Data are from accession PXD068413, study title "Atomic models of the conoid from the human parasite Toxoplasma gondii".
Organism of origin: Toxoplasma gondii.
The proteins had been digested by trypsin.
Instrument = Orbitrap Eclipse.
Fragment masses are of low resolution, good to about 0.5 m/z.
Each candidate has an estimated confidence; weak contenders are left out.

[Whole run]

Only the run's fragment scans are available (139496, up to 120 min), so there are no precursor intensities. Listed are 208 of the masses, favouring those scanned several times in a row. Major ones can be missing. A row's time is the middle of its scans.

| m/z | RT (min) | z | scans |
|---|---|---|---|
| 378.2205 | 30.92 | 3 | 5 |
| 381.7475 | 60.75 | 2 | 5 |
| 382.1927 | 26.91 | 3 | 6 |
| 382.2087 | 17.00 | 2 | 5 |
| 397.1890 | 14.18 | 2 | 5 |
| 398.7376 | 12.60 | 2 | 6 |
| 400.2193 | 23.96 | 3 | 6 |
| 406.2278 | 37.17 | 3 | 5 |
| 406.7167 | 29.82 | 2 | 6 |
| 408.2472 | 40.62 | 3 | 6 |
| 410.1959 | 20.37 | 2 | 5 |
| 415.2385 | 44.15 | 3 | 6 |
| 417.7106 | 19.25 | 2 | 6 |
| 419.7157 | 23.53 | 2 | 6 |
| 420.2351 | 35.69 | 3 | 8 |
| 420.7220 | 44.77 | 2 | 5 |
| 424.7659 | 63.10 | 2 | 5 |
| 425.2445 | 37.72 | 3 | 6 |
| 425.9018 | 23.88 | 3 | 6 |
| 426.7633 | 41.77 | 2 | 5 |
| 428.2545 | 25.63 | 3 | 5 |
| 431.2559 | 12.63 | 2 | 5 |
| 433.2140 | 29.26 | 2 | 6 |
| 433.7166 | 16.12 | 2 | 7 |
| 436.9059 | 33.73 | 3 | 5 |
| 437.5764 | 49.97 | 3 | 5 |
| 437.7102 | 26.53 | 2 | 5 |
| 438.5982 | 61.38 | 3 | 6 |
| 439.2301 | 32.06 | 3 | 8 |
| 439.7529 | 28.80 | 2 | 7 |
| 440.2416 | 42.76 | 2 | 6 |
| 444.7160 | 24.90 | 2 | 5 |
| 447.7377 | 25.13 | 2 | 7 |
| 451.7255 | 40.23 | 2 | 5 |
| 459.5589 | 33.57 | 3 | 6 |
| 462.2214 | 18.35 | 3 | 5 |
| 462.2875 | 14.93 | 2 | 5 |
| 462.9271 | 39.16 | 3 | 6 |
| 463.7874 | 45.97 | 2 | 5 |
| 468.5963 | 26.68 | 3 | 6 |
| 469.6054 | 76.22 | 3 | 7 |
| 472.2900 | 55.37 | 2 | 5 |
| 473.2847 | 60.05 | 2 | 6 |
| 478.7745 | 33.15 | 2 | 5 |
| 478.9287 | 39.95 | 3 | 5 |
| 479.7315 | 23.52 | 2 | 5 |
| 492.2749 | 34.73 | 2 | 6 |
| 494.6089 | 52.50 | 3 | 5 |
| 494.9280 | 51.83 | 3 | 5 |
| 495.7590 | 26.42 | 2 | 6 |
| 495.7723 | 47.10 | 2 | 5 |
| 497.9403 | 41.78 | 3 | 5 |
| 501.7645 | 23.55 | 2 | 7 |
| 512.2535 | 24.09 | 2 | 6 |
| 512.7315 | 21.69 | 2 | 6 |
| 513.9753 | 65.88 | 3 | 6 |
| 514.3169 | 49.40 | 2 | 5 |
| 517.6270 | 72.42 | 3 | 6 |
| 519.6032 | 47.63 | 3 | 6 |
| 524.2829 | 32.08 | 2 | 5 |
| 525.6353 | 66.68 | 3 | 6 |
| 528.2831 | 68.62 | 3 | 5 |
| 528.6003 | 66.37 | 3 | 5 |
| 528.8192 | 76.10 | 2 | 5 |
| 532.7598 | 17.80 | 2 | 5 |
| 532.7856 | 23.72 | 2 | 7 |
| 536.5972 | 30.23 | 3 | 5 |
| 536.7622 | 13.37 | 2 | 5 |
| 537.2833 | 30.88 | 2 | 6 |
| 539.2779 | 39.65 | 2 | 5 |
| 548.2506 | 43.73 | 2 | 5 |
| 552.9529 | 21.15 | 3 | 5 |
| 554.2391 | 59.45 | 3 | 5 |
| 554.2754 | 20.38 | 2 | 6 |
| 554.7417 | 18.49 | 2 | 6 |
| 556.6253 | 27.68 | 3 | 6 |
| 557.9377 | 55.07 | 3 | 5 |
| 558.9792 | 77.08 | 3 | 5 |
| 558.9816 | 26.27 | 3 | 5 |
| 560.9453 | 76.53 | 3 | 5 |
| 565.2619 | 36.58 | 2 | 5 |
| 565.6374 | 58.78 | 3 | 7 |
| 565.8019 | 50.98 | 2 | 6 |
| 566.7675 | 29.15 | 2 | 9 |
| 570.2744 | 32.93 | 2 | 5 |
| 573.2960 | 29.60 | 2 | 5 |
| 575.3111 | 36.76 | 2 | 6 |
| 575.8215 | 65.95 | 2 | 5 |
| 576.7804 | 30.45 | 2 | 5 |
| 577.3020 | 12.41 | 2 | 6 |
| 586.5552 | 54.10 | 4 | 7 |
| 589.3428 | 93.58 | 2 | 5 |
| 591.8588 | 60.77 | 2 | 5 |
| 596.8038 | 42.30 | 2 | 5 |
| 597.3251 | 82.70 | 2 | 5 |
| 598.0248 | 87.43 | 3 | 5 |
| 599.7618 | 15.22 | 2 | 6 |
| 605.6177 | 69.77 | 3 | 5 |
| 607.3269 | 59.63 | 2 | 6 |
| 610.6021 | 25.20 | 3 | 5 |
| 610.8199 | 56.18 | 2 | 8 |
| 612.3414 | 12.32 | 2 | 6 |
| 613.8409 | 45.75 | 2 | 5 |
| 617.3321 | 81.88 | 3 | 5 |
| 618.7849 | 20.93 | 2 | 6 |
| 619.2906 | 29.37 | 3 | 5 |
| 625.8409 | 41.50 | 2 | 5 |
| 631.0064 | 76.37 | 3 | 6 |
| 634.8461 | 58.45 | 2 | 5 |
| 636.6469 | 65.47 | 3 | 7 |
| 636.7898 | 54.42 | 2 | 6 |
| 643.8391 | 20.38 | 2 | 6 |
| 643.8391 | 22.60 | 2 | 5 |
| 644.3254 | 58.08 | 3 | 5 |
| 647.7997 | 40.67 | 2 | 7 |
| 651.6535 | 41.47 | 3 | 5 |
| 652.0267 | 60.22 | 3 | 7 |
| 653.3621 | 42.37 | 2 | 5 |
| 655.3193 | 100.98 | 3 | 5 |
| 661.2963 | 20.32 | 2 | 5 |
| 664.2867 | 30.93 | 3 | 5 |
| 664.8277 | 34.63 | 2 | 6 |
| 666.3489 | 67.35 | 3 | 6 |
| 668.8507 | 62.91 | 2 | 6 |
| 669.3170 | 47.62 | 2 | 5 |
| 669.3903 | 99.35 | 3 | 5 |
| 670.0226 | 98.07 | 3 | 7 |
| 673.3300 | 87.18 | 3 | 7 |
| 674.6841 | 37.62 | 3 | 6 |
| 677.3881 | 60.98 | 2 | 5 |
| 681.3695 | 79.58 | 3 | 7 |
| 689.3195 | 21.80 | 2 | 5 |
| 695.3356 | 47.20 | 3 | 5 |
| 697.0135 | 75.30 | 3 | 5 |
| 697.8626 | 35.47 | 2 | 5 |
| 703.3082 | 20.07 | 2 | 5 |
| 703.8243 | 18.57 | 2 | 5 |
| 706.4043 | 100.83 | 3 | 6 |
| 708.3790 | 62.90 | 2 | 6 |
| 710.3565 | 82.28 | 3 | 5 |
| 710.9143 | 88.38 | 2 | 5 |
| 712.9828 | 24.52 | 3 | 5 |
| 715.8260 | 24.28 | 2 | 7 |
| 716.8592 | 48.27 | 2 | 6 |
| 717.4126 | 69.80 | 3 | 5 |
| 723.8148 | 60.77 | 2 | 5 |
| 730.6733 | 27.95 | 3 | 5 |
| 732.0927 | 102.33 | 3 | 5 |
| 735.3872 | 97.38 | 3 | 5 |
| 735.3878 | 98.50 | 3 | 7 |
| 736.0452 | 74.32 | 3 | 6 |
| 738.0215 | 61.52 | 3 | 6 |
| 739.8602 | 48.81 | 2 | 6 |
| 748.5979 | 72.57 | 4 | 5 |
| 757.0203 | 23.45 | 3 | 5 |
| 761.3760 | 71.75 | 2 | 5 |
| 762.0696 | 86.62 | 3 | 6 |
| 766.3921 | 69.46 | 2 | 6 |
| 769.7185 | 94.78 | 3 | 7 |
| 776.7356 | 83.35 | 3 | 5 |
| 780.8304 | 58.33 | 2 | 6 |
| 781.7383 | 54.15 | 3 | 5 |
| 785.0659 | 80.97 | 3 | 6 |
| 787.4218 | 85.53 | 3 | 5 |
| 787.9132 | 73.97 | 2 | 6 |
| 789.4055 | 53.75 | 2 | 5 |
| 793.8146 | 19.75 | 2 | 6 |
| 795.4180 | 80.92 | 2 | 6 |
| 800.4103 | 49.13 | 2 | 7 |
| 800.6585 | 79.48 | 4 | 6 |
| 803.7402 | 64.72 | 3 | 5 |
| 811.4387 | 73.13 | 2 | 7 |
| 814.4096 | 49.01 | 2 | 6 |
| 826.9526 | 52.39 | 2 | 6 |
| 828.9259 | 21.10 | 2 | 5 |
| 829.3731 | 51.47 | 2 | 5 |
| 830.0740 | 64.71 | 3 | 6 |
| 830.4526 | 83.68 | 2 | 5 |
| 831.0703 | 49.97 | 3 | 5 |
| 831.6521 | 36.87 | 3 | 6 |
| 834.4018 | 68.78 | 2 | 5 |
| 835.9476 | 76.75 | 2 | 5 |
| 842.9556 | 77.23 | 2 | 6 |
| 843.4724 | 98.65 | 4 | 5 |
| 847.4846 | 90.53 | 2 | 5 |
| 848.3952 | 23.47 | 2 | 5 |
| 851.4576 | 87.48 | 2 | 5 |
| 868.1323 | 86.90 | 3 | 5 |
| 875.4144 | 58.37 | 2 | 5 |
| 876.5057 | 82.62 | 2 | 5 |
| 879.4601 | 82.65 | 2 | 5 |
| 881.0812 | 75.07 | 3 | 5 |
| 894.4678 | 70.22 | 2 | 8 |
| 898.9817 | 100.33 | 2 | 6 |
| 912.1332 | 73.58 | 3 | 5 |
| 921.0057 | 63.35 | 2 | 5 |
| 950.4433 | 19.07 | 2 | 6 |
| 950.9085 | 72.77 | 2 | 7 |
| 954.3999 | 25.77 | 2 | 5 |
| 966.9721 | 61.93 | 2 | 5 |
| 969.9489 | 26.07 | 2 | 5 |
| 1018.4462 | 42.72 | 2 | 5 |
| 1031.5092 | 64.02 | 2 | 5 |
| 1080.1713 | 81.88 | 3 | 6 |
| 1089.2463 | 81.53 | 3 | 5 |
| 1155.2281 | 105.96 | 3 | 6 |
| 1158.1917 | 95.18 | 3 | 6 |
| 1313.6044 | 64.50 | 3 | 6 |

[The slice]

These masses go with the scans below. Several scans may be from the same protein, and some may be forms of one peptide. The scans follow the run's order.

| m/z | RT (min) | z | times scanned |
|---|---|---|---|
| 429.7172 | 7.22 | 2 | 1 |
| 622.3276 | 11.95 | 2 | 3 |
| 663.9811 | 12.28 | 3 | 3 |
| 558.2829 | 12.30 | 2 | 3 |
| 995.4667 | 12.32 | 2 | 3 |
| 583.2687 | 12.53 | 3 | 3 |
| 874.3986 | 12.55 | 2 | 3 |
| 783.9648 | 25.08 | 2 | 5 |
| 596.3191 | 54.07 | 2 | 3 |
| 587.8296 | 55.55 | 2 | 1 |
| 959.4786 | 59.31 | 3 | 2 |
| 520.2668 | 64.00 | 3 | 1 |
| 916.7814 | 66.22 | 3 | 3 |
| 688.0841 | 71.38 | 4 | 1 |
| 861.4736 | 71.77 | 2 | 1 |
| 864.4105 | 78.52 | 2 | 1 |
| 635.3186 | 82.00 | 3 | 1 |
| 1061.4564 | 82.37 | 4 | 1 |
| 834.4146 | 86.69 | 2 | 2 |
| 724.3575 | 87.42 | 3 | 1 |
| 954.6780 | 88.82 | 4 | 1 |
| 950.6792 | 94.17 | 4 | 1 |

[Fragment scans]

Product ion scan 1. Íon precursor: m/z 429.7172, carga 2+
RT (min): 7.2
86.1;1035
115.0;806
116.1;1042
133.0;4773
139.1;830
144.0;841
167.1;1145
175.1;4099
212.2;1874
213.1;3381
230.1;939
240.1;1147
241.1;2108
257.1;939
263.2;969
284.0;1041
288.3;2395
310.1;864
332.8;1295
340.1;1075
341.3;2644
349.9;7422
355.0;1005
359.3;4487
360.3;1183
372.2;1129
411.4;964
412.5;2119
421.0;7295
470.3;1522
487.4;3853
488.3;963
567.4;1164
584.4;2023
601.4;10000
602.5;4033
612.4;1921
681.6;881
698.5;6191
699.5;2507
Likeliest peptide: C(cam)PNQALR, confident
Source protein: Apical membrane antigen AMA1 (TGME49_255260, S8GKS3)
Peak assignments:
86.1 imm L/I
133.0 a1
175.1 y1
230.1 a2
240.1 b2-H2O
288.3 y2
341.3 y3-H2O
349.9 y6 2+
359.3 y3
360.3 y3 iso1
372.2 b3
421.0 precursor-H2O 2+
470.3 y4-NH3
487.4 y4
488.3 y4 iso1
584.4 y5-NH3
601.4 y5
602.5 y5 iso1
698.5 y6
699.5 y6 iso1

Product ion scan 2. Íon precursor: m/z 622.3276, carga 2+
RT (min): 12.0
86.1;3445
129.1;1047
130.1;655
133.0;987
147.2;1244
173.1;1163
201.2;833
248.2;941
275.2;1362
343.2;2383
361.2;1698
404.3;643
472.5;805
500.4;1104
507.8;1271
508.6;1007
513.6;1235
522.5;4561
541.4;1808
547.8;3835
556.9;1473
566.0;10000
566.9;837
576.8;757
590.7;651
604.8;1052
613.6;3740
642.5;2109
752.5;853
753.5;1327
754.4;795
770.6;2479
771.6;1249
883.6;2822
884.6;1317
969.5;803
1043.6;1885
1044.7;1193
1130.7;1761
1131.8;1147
Likeliest peptide: ISC(cam)IQTHEKK, confident
Source protein: Heat shock protein (TGME49_324600, S8FZ33)
Peak assignments:
129.1 y1-H2O
147.2 y1
173.1 a2
201.2 b2
275.2 y2
343.2 b3-H2O
361.2 b3
404.3 y3
522.5 y8 2+
541.4 y4
556.9 y9-H2O 2+
566.0 y9 2+
613.6 precursor-H2O 2+
642.5 y5
752.5 y6-H2O
753.5 y6-NH3
754.4 y6-NH3 iso1
770.6 y6
771.6 y6 iso1
883.6 y7
884.6 y7 iso1
969.5 b8
1043.6 y8
1044.7 y8 iso1
1130.7 y9
1131.8 y9 iso1

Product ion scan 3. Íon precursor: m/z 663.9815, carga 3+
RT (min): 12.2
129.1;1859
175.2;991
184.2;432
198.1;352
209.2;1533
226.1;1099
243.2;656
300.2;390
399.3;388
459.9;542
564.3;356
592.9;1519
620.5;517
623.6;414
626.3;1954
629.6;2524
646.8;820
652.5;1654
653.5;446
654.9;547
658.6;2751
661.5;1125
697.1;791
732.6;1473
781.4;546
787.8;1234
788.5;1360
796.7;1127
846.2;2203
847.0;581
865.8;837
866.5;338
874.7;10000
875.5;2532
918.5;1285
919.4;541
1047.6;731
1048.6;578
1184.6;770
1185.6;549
Likeliest peptide: NKGVQAAHHEHEFQSDR, confident
Source protein: Apical membrane antigen AMA1 (TGME49_255260, S8GKS3)
Peak assignments:
175.2 y1
226.1 b2-NH3
243.2 b2
300.2 b3
399.3 b4
459.9 y7 2+
564.3 y14 3+
592.9 y9 2+
626.3 y16 3+
661.5 y10 2+
697.1 y11 2+
732.6 y12 2+
781.4 y6
788.5 b8-H2O
796.7 y13 2+
846.2 y14 2+
874.7 y15 2+
918.5 y7
919.4 y7 iso1
1047.6 y8
1048.6 y8 iso1
1184.6 y9
1185.6 y9 iso1

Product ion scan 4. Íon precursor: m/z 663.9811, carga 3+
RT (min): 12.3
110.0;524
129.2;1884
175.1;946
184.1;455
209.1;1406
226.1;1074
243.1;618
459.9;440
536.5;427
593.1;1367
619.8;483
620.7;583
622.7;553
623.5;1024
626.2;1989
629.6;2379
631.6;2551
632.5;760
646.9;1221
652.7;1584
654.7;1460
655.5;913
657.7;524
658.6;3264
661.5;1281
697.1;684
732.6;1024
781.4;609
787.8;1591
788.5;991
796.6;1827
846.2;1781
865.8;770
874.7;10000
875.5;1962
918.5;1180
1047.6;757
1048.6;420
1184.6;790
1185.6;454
Same precursor as scan 3 and at about the same time. Shared peaks include that scan's y9, y9 2+, y11 2+, y12 2+, y13 2+, y14 2+, y15 2+ and y16 3+.
Likeliest peptide: NKGVQAAHHEHEFQSDR, confident
Source protein: Apical membrane antigen AMA1 (TGME49_255260, S8GKS3)
Peak assignments:
110.0 imm H
175.1 y1
226.1 b2-NH3
243.1 b2
459.9 y7 2+
593.1 y9 2+
626.2 y16 3+
697.1 y11 2+
732.6 y12 2+
781.4 y6
787.8 y13-H2O 2+ or y13-NH3 2+
796.6 y13 2+
846.2 y14 2+
874.7 y15 2+
918.5 y7
1047.6 y8
1048.6 y8 iso1
1184.6 y9
1185.6 y9 iso1

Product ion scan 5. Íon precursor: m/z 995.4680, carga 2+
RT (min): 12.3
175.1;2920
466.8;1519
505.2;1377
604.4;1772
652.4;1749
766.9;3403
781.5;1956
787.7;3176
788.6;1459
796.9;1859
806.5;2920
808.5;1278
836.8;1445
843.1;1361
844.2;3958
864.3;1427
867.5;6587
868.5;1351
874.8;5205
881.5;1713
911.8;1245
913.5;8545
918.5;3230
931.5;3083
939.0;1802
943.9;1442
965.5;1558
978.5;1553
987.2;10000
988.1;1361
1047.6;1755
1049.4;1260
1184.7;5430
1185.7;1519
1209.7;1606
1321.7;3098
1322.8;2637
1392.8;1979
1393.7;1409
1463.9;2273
The same neutral mass as scan 4, in a different charge state and at about the same time. Recurring here: scan 4's y1, y6, y7, y8, y9 and y15 2+.
Likeliest peptide: NKGVQAAHHEHEFQSDR, confident
Source protein: Apical membrane antigen AMA1 (TGME49_255260, S8GKS3)
Peak assignments:
175.1 y1
652.4 y5 or b7-NH3
781.5 y6
806.5 b8
874.8 y15 2+
918.5 y7
1047.6 y8
1184.7 y9
1185.7 y9 iso1
1209.7 b11
1321.7 y10
1322.8 y10 iso1
1392.8 y11
1393.7 y11 iso1
1463.9 y12

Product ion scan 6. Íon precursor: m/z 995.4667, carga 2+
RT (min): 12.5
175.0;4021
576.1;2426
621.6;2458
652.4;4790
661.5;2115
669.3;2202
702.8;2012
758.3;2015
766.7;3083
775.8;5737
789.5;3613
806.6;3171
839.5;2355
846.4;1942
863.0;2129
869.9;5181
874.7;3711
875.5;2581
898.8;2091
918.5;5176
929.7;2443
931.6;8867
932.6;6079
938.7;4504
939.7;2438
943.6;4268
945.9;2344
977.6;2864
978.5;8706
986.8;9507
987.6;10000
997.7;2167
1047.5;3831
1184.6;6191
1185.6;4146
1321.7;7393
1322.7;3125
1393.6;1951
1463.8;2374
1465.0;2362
The same precursor as scan 5 and at about the same time. Shared peaks include scan 5's b8, y1, y7, y8, y9, y10, y12 and y15 2+.
Likeliest peptide: NKGVQAAHHEHEFQSDR, confident
Source protein: Apical membrane antigen AMA1 (TGME49_255260, S8GKS3)
Peak assignments:
175.0 y1
652.4 y5
661.5 y10 2+
789.5 b8-NH3
806.6 b8
846.4 y14 2+
874.7 y15 2+
918.5 y7
929.7 y16-H2O 2+
938.7 y16 2+
943.6 b9
986.8 precursor-H2O 2+
1047.5 y8
1184.6 y9
1185.6 y9 iso1
1321.7 y10
1322.7 y10 iso1
1463.8 y12
1465.0 y12 iso1

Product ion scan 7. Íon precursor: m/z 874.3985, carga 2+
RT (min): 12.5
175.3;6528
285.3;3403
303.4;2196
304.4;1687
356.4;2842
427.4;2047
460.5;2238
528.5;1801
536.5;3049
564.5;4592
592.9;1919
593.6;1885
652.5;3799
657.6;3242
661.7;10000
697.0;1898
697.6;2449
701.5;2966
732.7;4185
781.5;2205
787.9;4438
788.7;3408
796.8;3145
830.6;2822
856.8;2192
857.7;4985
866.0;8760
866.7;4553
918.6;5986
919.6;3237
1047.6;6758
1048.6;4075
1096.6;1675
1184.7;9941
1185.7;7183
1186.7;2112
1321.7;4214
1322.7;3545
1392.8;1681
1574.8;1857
Against scan 6, the neutral mass is about 242.14 Da lighter. The peaks in common include scan 6's y1, y5, y7, y8, y9, y10 and y10 2+. Shifted by that mass: that scan's b8 to 564.5 (b6 here), b9 to 701.5 (b7 here).
Likeliest peptide: GVQAAHHEHEFQSDR, confident
Source protein: Apical membrane antigen AMA1 (TGME49_255260, S8GKS3)
Peak assignments:
175.3 y1
285.3 b3
356.4 b4
427.4 b5
536.5 a6
564.5 b6
592.9 y9 2+
652.5 y5
661.7 y10 2+
697.0 y11 2+
701.5 b7
732.7 y12 2+
781.5 y6
796.8 y13 2+
830.6 b8
918.6 y7
919.6 y7 iso1
1047.6 y8
1048.6 y8 iso1
1096.6 b10
1184.7 y9
1185.7 y9 iso1
1321.7 y10
1322.7 y10 iso1
1392.8 y11
1574.8 y13-NH3

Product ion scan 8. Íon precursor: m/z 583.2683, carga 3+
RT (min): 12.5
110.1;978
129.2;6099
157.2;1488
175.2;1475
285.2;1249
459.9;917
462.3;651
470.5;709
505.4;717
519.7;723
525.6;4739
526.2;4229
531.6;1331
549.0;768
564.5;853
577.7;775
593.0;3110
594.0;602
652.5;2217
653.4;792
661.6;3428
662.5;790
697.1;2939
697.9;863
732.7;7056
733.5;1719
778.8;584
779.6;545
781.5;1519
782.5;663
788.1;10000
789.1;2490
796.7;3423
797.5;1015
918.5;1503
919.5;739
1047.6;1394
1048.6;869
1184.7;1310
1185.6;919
Same neutral mass as scan 7, in a different charge state and at about the same time. The peaks in common include scan 7's y7, y8, y9, y9 2+, y10 2+, y11 2+, y12 2+ and y13 2+.
Likeliest peptide: GVQAAHHEHEFQSDR, confident
Source protein: Apical membrane antigen AMA1 (TGME49_255260, S8GKS3)
Peak assignments:
110.1 imm H
129.2 a2
157.2 b2
175.2 y1
285.2 b3
459.9 y7 2+
505.4 y4
525.6 b14 3+
531.6 y13 3+
549.0 b10 2+
564.5 b6 or y14 3+
577.7 precursor-H2O 3+
593.0 y9 2+
652.5 y5
653.4 y5 iso1
661.6 y10 2+
697.1 y11 2+
732.7 y12 2+
781.5 y6
782.5 y6 iso1
796.7 y13 2+
918.5 y7
919.5 y7 iso1
1047.6 y8
1048.6 y8 iso1
1184.7 y9
1185.6 y9 iso1

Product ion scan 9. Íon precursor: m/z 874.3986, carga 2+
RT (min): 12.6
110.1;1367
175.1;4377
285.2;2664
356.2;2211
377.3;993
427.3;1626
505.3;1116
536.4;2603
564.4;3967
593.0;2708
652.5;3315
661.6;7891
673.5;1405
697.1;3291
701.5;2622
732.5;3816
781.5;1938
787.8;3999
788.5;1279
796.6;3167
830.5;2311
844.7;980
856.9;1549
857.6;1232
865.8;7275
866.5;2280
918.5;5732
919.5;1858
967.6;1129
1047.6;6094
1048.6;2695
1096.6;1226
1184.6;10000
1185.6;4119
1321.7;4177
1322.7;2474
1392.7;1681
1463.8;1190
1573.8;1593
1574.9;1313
Same precursor as scan 7 and at about the same time. The peaks in common include that scan's y9, y9 2+, y10, y10 2+, y11, y11 2+, y12 2+ and y13 2+.
Likeliest peptide: GVQAAHHEHEFQSDR, confident
Source protein: Apical membrane antigen AMA1 (TGME49_255260, S8GKS3)
Peak assignments:
110.1 imm H
175.1 y1
285.2 b3
356.2 b4
377.3 y3
427.3 b5
505.3 y4
536.4 a6
564.4 b6
593.0 y9 2+
652.5 y5
661.6 y10 2+
673.5 a7
697.1 y11 2+
701.5 b7
732.5 y12 2+
781.5 y6
787.8 b14 2+ or y13-H2O 2+
796.6 y13 2+
830.5 b8
865.8 precursor-H2O 2+
918.5 y7
919.5 y7 iso1
967.6 b9
1047.6 y8
1048.6 y8 iso1
1096.6 b10
1184.6 y9
1185.6 y9 iso1
1321.7 y10
1322.7 y10 iso1
1392.7 y11
1463.8 y12
1573.8 b14
1574.9 b14 iso1

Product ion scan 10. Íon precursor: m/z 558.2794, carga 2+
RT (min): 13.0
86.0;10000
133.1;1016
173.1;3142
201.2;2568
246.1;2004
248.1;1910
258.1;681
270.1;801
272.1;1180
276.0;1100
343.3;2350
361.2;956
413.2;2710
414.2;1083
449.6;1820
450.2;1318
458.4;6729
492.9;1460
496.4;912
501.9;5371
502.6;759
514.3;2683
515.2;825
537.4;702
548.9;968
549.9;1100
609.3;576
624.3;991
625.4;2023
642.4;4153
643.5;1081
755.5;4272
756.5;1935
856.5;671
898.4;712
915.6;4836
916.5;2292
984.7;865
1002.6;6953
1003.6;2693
Relative to scan 2, this peptide measures about 128.10 Da lighter. Recurring here: that scan's b2 and b3. Shifted by that mass: that scan's y4 to 413.2 (y3 here), y5 to 514.3 (y4 here), y6 to 642.4 (y5 here), y7 to 755.5 (y6 here), y8 to 915.6 (y7 here).
Likeliest peptide: ISC(cam)IQTHEK, confident
Source protein: Heat shock protein (TGME49_324600, S8FZ33)
Peak assignments:
173.1 a2
201.2 b2
343.3 b3-H2O
361.2 b3
413.2 y3
458.4 y7 2+
492.9 y8-H2O 2+
496.4 y4-H2O
501.9 y8 2+
514.3 y4
515.2 y4 iso1
624.3 y5-H2O
625.4 y5-NH3
642.4 y5
643.5 y5 iso1
755.5 y6
756.5 y6 iso1
898.4 y7-NH3
915.6 y7
916.5 y7 iso1
1002.6 y8
1003.6 y8 iso1

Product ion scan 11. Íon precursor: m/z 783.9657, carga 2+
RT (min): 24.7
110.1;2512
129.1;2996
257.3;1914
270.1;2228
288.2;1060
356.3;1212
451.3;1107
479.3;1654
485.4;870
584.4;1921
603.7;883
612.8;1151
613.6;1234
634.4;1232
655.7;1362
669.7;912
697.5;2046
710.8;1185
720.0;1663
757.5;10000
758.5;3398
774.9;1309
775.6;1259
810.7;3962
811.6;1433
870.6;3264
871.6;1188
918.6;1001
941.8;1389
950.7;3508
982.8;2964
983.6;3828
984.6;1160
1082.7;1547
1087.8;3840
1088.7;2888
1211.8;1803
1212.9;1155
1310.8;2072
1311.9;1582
Likeliest peptide: KKVEVLLPGAAQGEK, confident
Source protein: Heat shock protein (TGME49_324600, S8FZ33)
Peak assignments:
129.1 y1-H2O
257.3 b2
356.3 b3
485.4 b4
584.4 b5
669.7 a6
697.5 b6
720.0 y14 2+
757.5 y8
758.5 y8 iso1
774.9 precursor-H2O 2+
810.7 b7
811.6 b7 iso1
870.6 y9
871.6 y9 iso1
983.6 y10
984.6 y10 iso1
1082.7 y11
1211.8 y12
1212.9 y12 iso1
1310.8 y13
1311.9 y13 iso1

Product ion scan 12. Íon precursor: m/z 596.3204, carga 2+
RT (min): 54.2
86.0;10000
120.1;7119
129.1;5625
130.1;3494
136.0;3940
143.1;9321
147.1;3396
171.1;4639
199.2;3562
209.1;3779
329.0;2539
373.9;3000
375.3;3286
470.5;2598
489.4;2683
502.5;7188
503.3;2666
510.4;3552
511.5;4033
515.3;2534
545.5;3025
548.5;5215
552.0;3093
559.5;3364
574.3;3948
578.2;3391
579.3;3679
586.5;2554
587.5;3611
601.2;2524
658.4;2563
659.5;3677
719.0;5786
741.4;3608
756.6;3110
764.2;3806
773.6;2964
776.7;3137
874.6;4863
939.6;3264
Likeliest peptide: AVM(ox)TN(deam)GLLEVK, leaning
Source protein: Heat shock protein (TGME49_324600, S8FZ33), if the peptide is right
Peak assignments:
86.0 imm L/I
129.1 y1-H2O
143.1 a2
147.1 y1
171.1 b2
375.3 y3
470.5 y4-H2O
511.5 y9 2+
587.5 precursor-H2O 2+
601.2 y5
658.4 y6
773.6 y7
874.6 y8

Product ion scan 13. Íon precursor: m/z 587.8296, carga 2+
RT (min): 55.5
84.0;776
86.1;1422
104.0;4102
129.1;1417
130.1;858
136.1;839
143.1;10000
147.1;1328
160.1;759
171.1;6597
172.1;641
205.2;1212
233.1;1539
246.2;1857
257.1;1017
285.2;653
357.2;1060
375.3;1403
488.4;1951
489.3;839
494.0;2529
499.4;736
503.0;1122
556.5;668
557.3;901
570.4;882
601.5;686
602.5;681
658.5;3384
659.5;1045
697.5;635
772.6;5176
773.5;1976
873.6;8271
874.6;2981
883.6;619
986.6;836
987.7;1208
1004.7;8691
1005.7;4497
Likeliest peptide: AVMTNGLLEVK, confident
Source protein: Heat shock protein (TGME49_324600, S8FZ33)
Peak assignments:
86.1 imm L/I
104.0 imm M
129.1 y1-H2O
143.1 a2
147.1 y1
171.1 b2
246.2 y2
285.2 b3-NH3
357.2 y3-H2O
375.3 y3
488.4 y4
489.3 y4 iso1
494.0 y9-H2O 2+
499.4 b5-H2O
503.0 y9 2+
556.5 b6-H2O
557.3 b6-NH3
601.5 y5
658.5 y6
659.5 y6 iso1
772.6 y7
773.5 y7 iso1
873.6 y8
874.6 y8 iso1
986.6 y9-H2O
987.7 y9-NH3
1004.7 y9
1005.7 y9 iso1

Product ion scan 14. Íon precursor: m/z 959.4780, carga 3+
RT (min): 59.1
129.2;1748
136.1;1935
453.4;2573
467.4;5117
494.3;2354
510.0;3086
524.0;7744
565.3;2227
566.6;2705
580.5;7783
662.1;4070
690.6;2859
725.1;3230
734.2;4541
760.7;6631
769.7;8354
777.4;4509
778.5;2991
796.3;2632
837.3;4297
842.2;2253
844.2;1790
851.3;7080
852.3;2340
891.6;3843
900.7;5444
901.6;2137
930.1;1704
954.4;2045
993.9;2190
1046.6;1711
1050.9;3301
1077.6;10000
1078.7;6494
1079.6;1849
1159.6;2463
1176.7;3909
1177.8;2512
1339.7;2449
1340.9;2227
Likeliest peptide: KSVTENHHLIYGSAYVGENPDAFISK, tentative; or KSVTENHHLIYGSAYVGENPDAFLSK, tentative
These differ only by I and L, which have the same mass.
Source protein: Apical membrane antigen AMA1 (TGME49_255260, S8GKS3)
Peak assignments (top candidate):
129.2 y1-H2O
136.1 imm Y
467.4 b8 2+
494.3 y4
524.0 b9 2+
565.3 y5
580.5 b10 2+
662.1 b11 2+
690.6 b12 2+
725.1 b13-H2O 2+
734.2 b13 2+
760.7 b14-H2O 2+
769.7 b14 2+
777.4 y7
796.3 b7
842.2 b15-H2O 2+
844.2 b23 3+
851.3 b15 2+
891.6 y8
900.7 b16 2+
993.9 b18 2+
1046.6 b9
1050.9 b19 2+
1077.6 y10
1078.7 y10 iso1
1159.6 b10 or y11-NH3
1176.7 y11
1177.8 y11 iso1
1339.7 y12
1340.9 y12 iso1

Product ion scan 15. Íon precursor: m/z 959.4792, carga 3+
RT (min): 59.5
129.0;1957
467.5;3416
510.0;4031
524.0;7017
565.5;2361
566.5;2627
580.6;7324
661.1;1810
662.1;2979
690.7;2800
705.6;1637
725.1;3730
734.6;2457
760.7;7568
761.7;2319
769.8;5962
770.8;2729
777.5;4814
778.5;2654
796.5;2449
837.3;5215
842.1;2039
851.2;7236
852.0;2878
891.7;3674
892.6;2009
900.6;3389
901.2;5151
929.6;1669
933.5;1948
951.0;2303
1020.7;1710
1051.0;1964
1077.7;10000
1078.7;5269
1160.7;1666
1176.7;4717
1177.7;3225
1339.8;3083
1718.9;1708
Likeliest peptide: KSVTENHHLIYGSAYVGENPDAFISK, tentative; or KSVTENHHLIYGSAYVGENPDAFLSK, tentative
These differ only by I and L, which have the same mass.
Source protein: Apical membrane antigen AMA1 (TGME49_255260, S8GKS3)
Peak assignments (top candidate):
467.5 b8 2+
524.0 b9 2+
565.5 y5
580.6 b10 2+
662.1 b11 2+
690.7 b12 2+
725.1 b13-H2O 2+
760.7 b14-H2O 2+
769.8 b14 2+
777.5 y7
796.5 b7
842.1 b15-H2O 2+
851.2 b15 2+
891.7 y8 or b16-H2O 2+
900.6 b16 2+
933.5 b8
1020.7 y9
1077.7 y10
1078.7 y10 iso1
1176.7 y11
1177.7 y11 iso1
1339.8 y12

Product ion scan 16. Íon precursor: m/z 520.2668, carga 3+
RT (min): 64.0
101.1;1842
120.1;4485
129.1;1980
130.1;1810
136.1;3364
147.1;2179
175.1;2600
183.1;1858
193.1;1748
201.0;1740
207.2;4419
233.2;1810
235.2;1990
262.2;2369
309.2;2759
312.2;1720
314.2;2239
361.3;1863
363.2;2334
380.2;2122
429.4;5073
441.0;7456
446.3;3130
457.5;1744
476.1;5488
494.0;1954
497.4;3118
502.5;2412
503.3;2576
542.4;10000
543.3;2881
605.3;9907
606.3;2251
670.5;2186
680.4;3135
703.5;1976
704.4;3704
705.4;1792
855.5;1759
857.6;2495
Likeliest peptide: SFQLPPNAVEDSVR, confident
Source protein: Heat shock protein (TGME49_324600, S8FZ33)
Peak assignments:
120.1 imm F
175.1 y1
207.2 a2
235.2 b2
361.3 y3
363.2 b3
476.1 y4 or b4
494.0 y9 2+
542.4 y10 2+ or b10 2+
605.3 y5
606.3 y5 iso1
670.5 b6
704.4 y6
705.4 y6 iso1
855.5 b8

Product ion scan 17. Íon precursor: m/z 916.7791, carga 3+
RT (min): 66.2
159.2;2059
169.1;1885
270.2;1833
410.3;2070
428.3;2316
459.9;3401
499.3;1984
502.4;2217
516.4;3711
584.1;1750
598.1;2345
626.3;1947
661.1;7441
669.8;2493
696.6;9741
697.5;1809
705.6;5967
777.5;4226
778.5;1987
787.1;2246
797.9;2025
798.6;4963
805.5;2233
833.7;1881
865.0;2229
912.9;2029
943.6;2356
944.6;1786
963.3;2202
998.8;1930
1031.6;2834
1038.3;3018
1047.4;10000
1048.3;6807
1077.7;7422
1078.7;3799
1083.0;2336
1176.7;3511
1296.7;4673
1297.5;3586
Likeliest peptide: SVTENHHLIYGSAYVGENPDAFISK, tentative; or SVTENHHLIYGSAYVGENPDAFLSK, tentative
These differ only by I and L, which have the same mass.
Source protein: Apical membrane antigen AMA1 (TGME49_255260, S8GKS3)
Peak assignments (top candidate):
159.2 a2
169.1 b2-H2O
270.2 b3-H2O
459.9 b8 2+
516.4 b9 2+
598.1 b10 2+
626.3 b11 2+
661.1 b12-H2O 2+
669.8 b12 2+
696.6 b13-H2O 2+
705.6 b13 2+
777.5 y7
778.5 y7 iso1
787.1 b14 2+
805.5 b7
865.0 b16 2+
1031.6 b9
1077.7 y10
1078.7 y10 iso1
1176.7 y11

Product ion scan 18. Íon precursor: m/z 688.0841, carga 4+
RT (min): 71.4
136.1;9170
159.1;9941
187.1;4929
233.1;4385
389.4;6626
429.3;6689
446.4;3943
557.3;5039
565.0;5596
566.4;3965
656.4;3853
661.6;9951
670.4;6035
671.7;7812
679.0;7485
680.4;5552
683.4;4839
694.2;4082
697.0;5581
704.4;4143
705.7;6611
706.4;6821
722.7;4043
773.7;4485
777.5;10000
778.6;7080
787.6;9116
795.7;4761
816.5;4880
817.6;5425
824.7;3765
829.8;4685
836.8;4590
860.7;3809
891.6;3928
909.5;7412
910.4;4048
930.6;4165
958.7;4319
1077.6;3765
Likeliest peptide: SVTEN(deam)HHLIYGSAYVGENPDAFISK, tentative; or SVTEN(deam)HHLIYGSAYVGENPDAFLSK, tentative
These differ only by I and L, which have the same mass.
Source protein: Apical membrane antigen AMA1 (TGME49_255260, S8GKS3), if the peptide is right
Peak assignments (top candidate):
136.1 imm Y
159.1 a2
187.1 b2
670.4 y12 2+ or b12 2+
680.4 y6
705.7 y13 2+ or b13 2+
777.5 y7
787.6 b14 2+
836.8 b15 2+
891.6 y8
1077.6 y10

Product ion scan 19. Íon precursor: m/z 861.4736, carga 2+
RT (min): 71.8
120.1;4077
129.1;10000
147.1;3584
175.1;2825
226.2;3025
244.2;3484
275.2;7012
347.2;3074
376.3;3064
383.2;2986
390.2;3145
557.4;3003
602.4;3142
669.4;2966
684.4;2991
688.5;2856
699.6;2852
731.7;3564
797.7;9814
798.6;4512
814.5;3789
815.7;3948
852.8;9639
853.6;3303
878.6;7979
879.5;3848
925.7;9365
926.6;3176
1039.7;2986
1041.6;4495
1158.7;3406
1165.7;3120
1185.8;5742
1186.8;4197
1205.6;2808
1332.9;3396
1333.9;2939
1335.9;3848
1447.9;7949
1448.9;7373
Likeliest peptide: ITWRPGVDIFFDKK, confident
Source protein: Heat shock protein (TGME49_324600, S8FZ33)
Peak assignments:
120.1 imm F
147.1 y1
275.2 y2
383.2 b3-H2O
390.2 y3
557.4 b4
684.4 y5
797.7 y6
798.6 y6 iso1
852.8 precursor-H2O 2+
925.7 b8
926.6 b8 iso1
1165.7 y10
1185.8 b10
1186.8 b10 iso1
1332.9 b11
1333.9 b11 iso1
1447.9 b12
1448.9 b12 iso1

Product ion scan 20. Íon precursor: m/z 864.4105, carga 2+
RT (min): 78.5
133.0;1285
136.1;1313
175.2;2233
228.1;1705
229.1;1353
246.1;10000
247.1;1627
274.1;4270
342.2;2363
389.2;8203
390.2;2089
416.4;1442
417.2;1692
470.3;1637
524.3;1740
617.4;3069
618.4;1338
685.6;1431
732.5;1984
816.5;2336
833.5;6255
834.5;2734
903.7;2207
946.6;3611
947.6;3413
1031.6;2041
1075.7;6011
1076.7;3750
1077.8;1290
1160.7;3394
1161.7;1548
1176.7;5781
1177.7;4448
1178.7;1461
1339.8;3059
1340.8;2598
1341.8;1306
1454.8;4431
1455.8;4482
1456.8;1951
Likeliest peptide: C(cam)LDYTELTDTVIER, confident
Source protein: Apical membrane antigen AMA1 (TGME49_255260, S8GKS3)
Peak assignments:
133.0 a1
136.1 imm Y
175.2 y1
246.1 a2
274.1 b2
389.2 b3
390.2 b3 iso1
417.2 y3
524.3 a4
617.4 y5
618.4 y5 iso1
732.5 y6
816.5 y7-NH3
833.5 y7
834.5 y7 iso1
946.6 y8
1075.7 y9
1076.7 y9 iso1
1176.7 y10
1177.7 y10 iso1
1339.8 y11
1340.8 y11 iso1
1454.8 y12
1455.8 y12 iso1

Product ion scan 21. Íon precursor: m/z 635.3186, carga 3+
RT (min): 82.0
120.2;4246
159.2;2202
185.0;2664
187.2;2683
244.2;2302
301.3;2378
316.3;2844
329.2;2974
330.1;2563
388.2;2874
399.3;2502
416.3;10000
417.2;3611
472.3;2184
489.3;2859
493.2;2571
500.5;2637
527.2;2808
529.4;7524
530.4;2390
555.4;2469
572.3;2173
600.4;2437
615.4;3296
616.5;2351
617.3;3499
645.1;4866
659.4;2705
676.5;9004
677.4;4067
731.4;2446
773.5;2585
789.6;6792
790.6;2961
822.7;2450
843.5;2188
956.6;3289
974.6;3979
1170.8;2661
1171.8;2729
Likeliest peptide: DDVSVEVGEGQLFISGPR, confident
Source protein: Heat shock protein (TGME49_324600, S8FZ33)
Peak assignments:
120.2 imm F
329.2 y3
399.3 y4-NH3 or b4-H2O
416.3 y4
529.4 y5
530.4 y5 iso1
617.3 a6
659.4 y6-NH3
676.5 y6
677.4 y6 iso1
789.6 y7
790.6 y7 iso1
974.6 y9

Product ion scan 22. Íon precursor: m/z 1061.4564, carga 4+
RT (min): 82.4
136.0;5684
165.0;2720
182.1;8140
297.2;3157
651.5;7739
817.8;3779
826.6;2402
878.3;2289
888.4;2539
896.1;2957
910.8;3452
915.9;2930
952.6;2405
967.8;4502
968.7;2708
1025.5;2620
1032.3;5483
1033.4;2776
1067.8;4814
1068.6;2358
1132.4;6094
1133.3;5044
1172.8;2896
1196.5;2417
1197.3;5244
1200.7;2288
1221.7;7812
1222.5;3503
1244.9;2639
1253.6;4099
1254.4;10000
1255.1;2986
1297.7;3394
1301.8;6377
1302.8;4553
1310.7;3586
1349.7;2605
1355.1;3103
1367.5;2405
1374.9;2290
Likeliest peptide: KRPSDLM(ox)QEAEPSFWDEAEENIEQDGETHVM(ox)VEGDY, fairly confident
Source protein: Apical membrane antigen AMA1 (TGME49_255260, S8GKS3)
Peak assignments:
136.0 imm Y
182.1 y1
297.2 y2
651.5 b11 2+
826.6 b7-H2O
967.8 b16 2+
1032.3 b17 2+
1067.8 b18 2+
1132.4 b19 2+
1172.8 b10
1196.5 b20 2+
1244.9 b21-H2O 2+
1253.6 b21 2+
1301.8 b11
1302.8 b11 iso1
1349.7 y12-H2O
1367.5 y12
1374.9 b23 2+

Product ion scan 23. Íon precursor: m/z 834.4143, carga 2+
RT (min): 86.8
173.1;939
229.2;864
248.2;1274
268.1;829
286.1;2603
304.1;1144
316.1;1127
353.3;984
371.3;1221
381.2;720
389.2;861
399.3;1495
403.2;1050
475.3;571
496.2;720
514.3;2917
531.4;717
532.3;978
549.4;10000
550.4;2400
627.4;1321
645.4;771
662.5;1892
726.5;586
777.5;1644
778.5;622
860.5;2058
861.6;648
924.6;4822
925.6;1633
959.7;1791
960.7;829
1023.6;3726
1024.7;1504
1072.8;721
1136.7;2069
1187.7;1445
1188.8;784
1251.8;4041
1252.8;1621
Likeliest peptide: ESSIDLVM(ox)DLPGFTK, confident
Source protein: Heat shock protein (TGME49_324600, S8FZ33)
Peak assignments:
248.2 y2
286.1 b3-H2O
304.1 b3
389.2 a4 or y7 2+
399.3 b4-H2O
514.3 b5-H2O
531.4 y5-H2O
532.3 b5
549.4 y5
550.4 y5 iso1
627.4 b6-H2O
662.5 y6
777.5 y7
778.5 y7 iso1
924.6 y8
925.6 y8 iso1
1023.6 y9
1024.7 y9 iso1
1136.7 y10
1251.8 y11
1252.8 y11 iso1

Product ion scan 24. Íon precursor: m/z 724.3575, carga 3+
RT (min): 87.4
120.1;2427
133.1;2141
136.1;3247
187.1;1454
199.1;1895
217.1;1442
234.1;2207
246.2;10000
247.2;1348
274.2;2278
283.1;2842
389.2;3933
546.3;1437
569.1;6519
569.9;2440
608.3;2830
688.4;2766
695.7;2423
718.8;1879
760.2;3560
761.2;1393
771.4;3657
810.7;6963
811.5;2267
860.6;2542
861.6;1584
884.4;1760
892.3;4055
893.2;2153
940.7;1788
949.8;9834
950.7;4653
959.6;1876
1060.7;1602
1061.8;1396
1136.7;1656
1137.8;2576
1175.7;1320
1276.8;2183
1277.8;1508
Against scan 20, this peptide measures about 443.24 Da heavier. Recurring here: that scan's b2 and b3. Shifted by that mass: that scan's y3 to 860.6 (y7 here), y5 to 1060.7 (y9 here), y6 to 1175.7 (y10 here), y7 to 1276.8 (y11 here).
Likeliest peptide: C(cam)LDYTELTDTVIERVESK, confident
Source protein: Apical membrane antigen AMA1 (TGME49_255260, S8GKS3)
Peak assignments:
133.1 a1
136.1 imm Y
217.1 y2-NH3
234.1 y2
246.2 a2
274.2 b2
389.2 b3
695.7 y12 2+
718.8 precursor-H2O 3+
760.2 y13 2+
810.7 y14 2+
860.6 y7
861.6 y7 iso1
892.3 y15 2+
940.7 y16-H2O 2+
949.8 y16 2+
959.6 y8
1060.7 y9
1175.7 y10
1276.8 y11
1277.8 y11 iso1

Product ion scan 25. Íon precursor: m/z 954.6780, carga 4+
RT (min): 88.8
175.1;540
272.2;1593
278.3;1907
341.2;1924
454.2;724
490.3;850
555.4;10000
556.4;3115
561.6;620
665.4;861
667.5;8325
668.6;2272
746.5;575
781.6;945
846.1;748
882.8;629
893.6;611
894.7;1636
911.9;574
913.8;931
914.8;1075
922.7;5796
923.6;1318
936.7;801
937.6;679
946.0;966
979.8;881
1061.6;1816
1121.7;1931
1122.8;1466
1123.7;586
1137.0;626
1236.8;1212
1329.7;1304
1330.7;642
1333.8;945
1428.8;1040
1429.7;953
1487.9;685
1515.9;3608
Likeliest peptide: (ac)-SC(cam)C(cam)GGTVAEHEVVLDNTGDM(ox)DEM(ox)LPDQLIPSVPR, fairly confident
Source protein: Heat shock protein (TGME49_324600, S8FZ33)
Peak assignments:
175.1 y1
272.2 b2-H2O or y2
278.3 y5 2+
490.3 b4-NH3
555.4 y5
556.4 y5 iso1
561.6 y10 2+
665.4 b12 2+ or b6
668.6 y6
746.5 b7-H2O
781.6 y7
936.7 b17 2+
1121.7 y10
1122.8 y10 iso1
1329.7 b12
1330.7 b12 iso1
1428.8 b13
1429.7 b13 iso1

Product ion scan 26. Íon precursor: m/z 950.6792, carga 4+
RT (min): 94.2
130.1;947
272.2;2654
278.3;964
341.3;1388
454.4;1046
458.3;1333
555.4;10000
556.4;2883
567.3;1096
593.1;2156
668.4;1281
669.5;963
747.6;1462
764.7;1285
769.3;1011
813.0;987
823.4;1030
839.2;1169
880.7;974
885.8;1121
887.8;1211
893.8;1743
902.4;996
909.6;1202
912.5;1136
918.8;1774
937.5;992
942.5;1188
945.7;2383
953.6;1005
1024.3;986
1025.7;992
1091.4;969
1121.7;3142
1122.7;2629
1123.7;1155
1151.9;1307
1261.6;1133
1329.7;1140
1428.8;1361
Compared with scan 25, the neutral mass is about 16.00 Da lighter. The peaks in common include scan 25's b12, b13, y5, y5 2+, y6 and y10.
Likeliest peptide: (ac)-SC(cam)C(cam)GGTVAEHEVVLDNTGDMDEM(ox)LPDQLIPSVPR, tentative; or (ac)-SC(cam)C(cam)GGTVAEHEVVLDNTGDM(ox)DEMLPDQLIPSVPR, doubtful
The peaks do not settle the modification site.
Source protein: Heat shock protein (TGME49_324600, S8FZ33)
Peak assignments (top candidate):
130.1 b1
272.2 y2 or b2-H2O
278.3 y5 2+
458.3 y4
555.4 y5
556.4 y5 iso1
668.4 y6
885.8 b16 2+
909.6 y8
1121.7 y10
1122.7 y10 iso1
1329.7 b12
1428.8 b13

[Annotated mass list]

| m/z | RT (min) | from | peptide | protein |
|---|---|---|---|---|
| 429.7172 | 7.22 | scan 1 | C(cam)PNQALR | Apical membrane antigen AMA1 (S8GKS3) |
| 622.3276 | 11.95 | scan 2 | ISC(cam)IQTHEKK | Heat shock protein (S8FZ33) |
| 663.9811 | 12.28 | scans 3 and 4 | NKGVQAAHHEHEFQSDR | Apical membrane antigen AMA1 (S8GKS3) |
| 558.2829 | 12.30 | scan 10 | ISC(cam)IQTHEK | Heat shock protein (S8FZ33) |
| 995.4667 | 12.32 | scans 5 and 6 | NKGVQAAHHEHEFQSDR | Apical membrane antigen AMA1 (S8GKS3) |
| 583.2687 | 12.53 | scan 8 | GVQAAHHEHEFQSDR | Apical membrane antigen AMA1 (S8GKS3) |
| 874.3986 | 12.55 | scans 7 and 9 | GVQAAHHEHEFQSDR | Apical membrane antigen AMA1 (S8GKS3) |
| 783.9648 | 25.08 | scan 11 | KKVEVLLPGAAQGEK | Heat shock protein (S8FZ33) |
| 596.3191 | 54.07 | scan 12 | AVM(ox)TN(deam)GLLEVK (uncertain) | Heat shock protein (S8FZ33), if the peptide is right |
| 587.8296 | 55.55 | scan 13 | AVMTNGLLEVK | Heat shock protein (S8FZ33) |
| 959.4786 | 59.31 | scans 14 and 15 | KSVTENHHLIYGSAYVGENPDAFISK (I or L uncertain) | Apical membrane antigen AMA1 (S8GKS3) |
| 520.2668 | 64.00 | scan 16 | SFQLPPNAVEDSVR | Heat shock protein (S8FZ33) |
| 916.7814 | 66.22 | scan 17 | SVTENHHLIYGSAYVGENPDAFISK (I or L uncertain) | Apical membrane antigen AMA1 (S8GKS3) |
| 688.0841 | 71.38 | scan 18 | SVTEN(deam)HHLIYGSAYVGENPDAFISK (only a guess) | Apical membrane antigen AMA1 (S8GKS3), if the peptide is right |
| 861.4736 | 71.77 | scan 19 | ITWRPGVDIFFDKK | Heat shock protein (S8FZ33) |
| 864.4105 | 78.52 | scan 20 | C(cam)LDYTELTDTVIER | Apical membrane antigen AMA1 (S8GKS3) |
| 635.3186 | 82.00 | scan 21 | DDVSVEVGEGQLFISGPR | Heat shock protein (S8FZ33) |
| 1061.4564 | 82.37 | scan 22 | KRPSDLM(ox)QEAEPSFWDEAEENIEQDGETHVM(ox)VEGDY | Apical membrane antigen AMA1 (S8GKS3) |
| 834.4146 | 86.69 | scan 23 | ESSIDLVM(ox)DLPGFTK | Heat shock protein (S8FZ33) |
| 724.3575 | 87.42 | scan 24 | C(cam)LDYTELTDTVIERVESK | Apical membrane antigen AMA1 (S8GKS3) |
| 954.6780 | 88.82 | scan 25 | (ac)-SC(cam)C(cam)GGTVAEHEVVLDNTGDM(ox)DEM(ox)LPDQLIPSVPR | Heat shock protein (S8FZ33) |
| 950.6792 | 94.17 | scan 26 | (ac)-SC(cam)C(cam)GGTVAEHEVVLDNTGDMDEM(ox)LPDQLIPSVPR (site uncertain) | Heat shock protein (S8FZ33) |

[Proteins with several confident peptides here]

- Scans 1, 3, 4, 5, 6, 7, 8, 9, 14, 15, 17, 20, 22 and 24: 8 peptides of Apical membrane antigen AMA1 (TGME49_255260, S8GKS3). These scans cover residues 260-292, 304-321, 513-529 and 534-569 of its 569 residues. Scan 18 may belong here too.
- Scans 2, 10, 11, 13, 16, 19, 21, 23, 25 and 26: 9 peptides of Heat shock protein (TGME49_324600, S8FZ33). These scans cover residues 9-42, 66-112 and 140-188 of its 192 residues. Scan 12 may belong here too.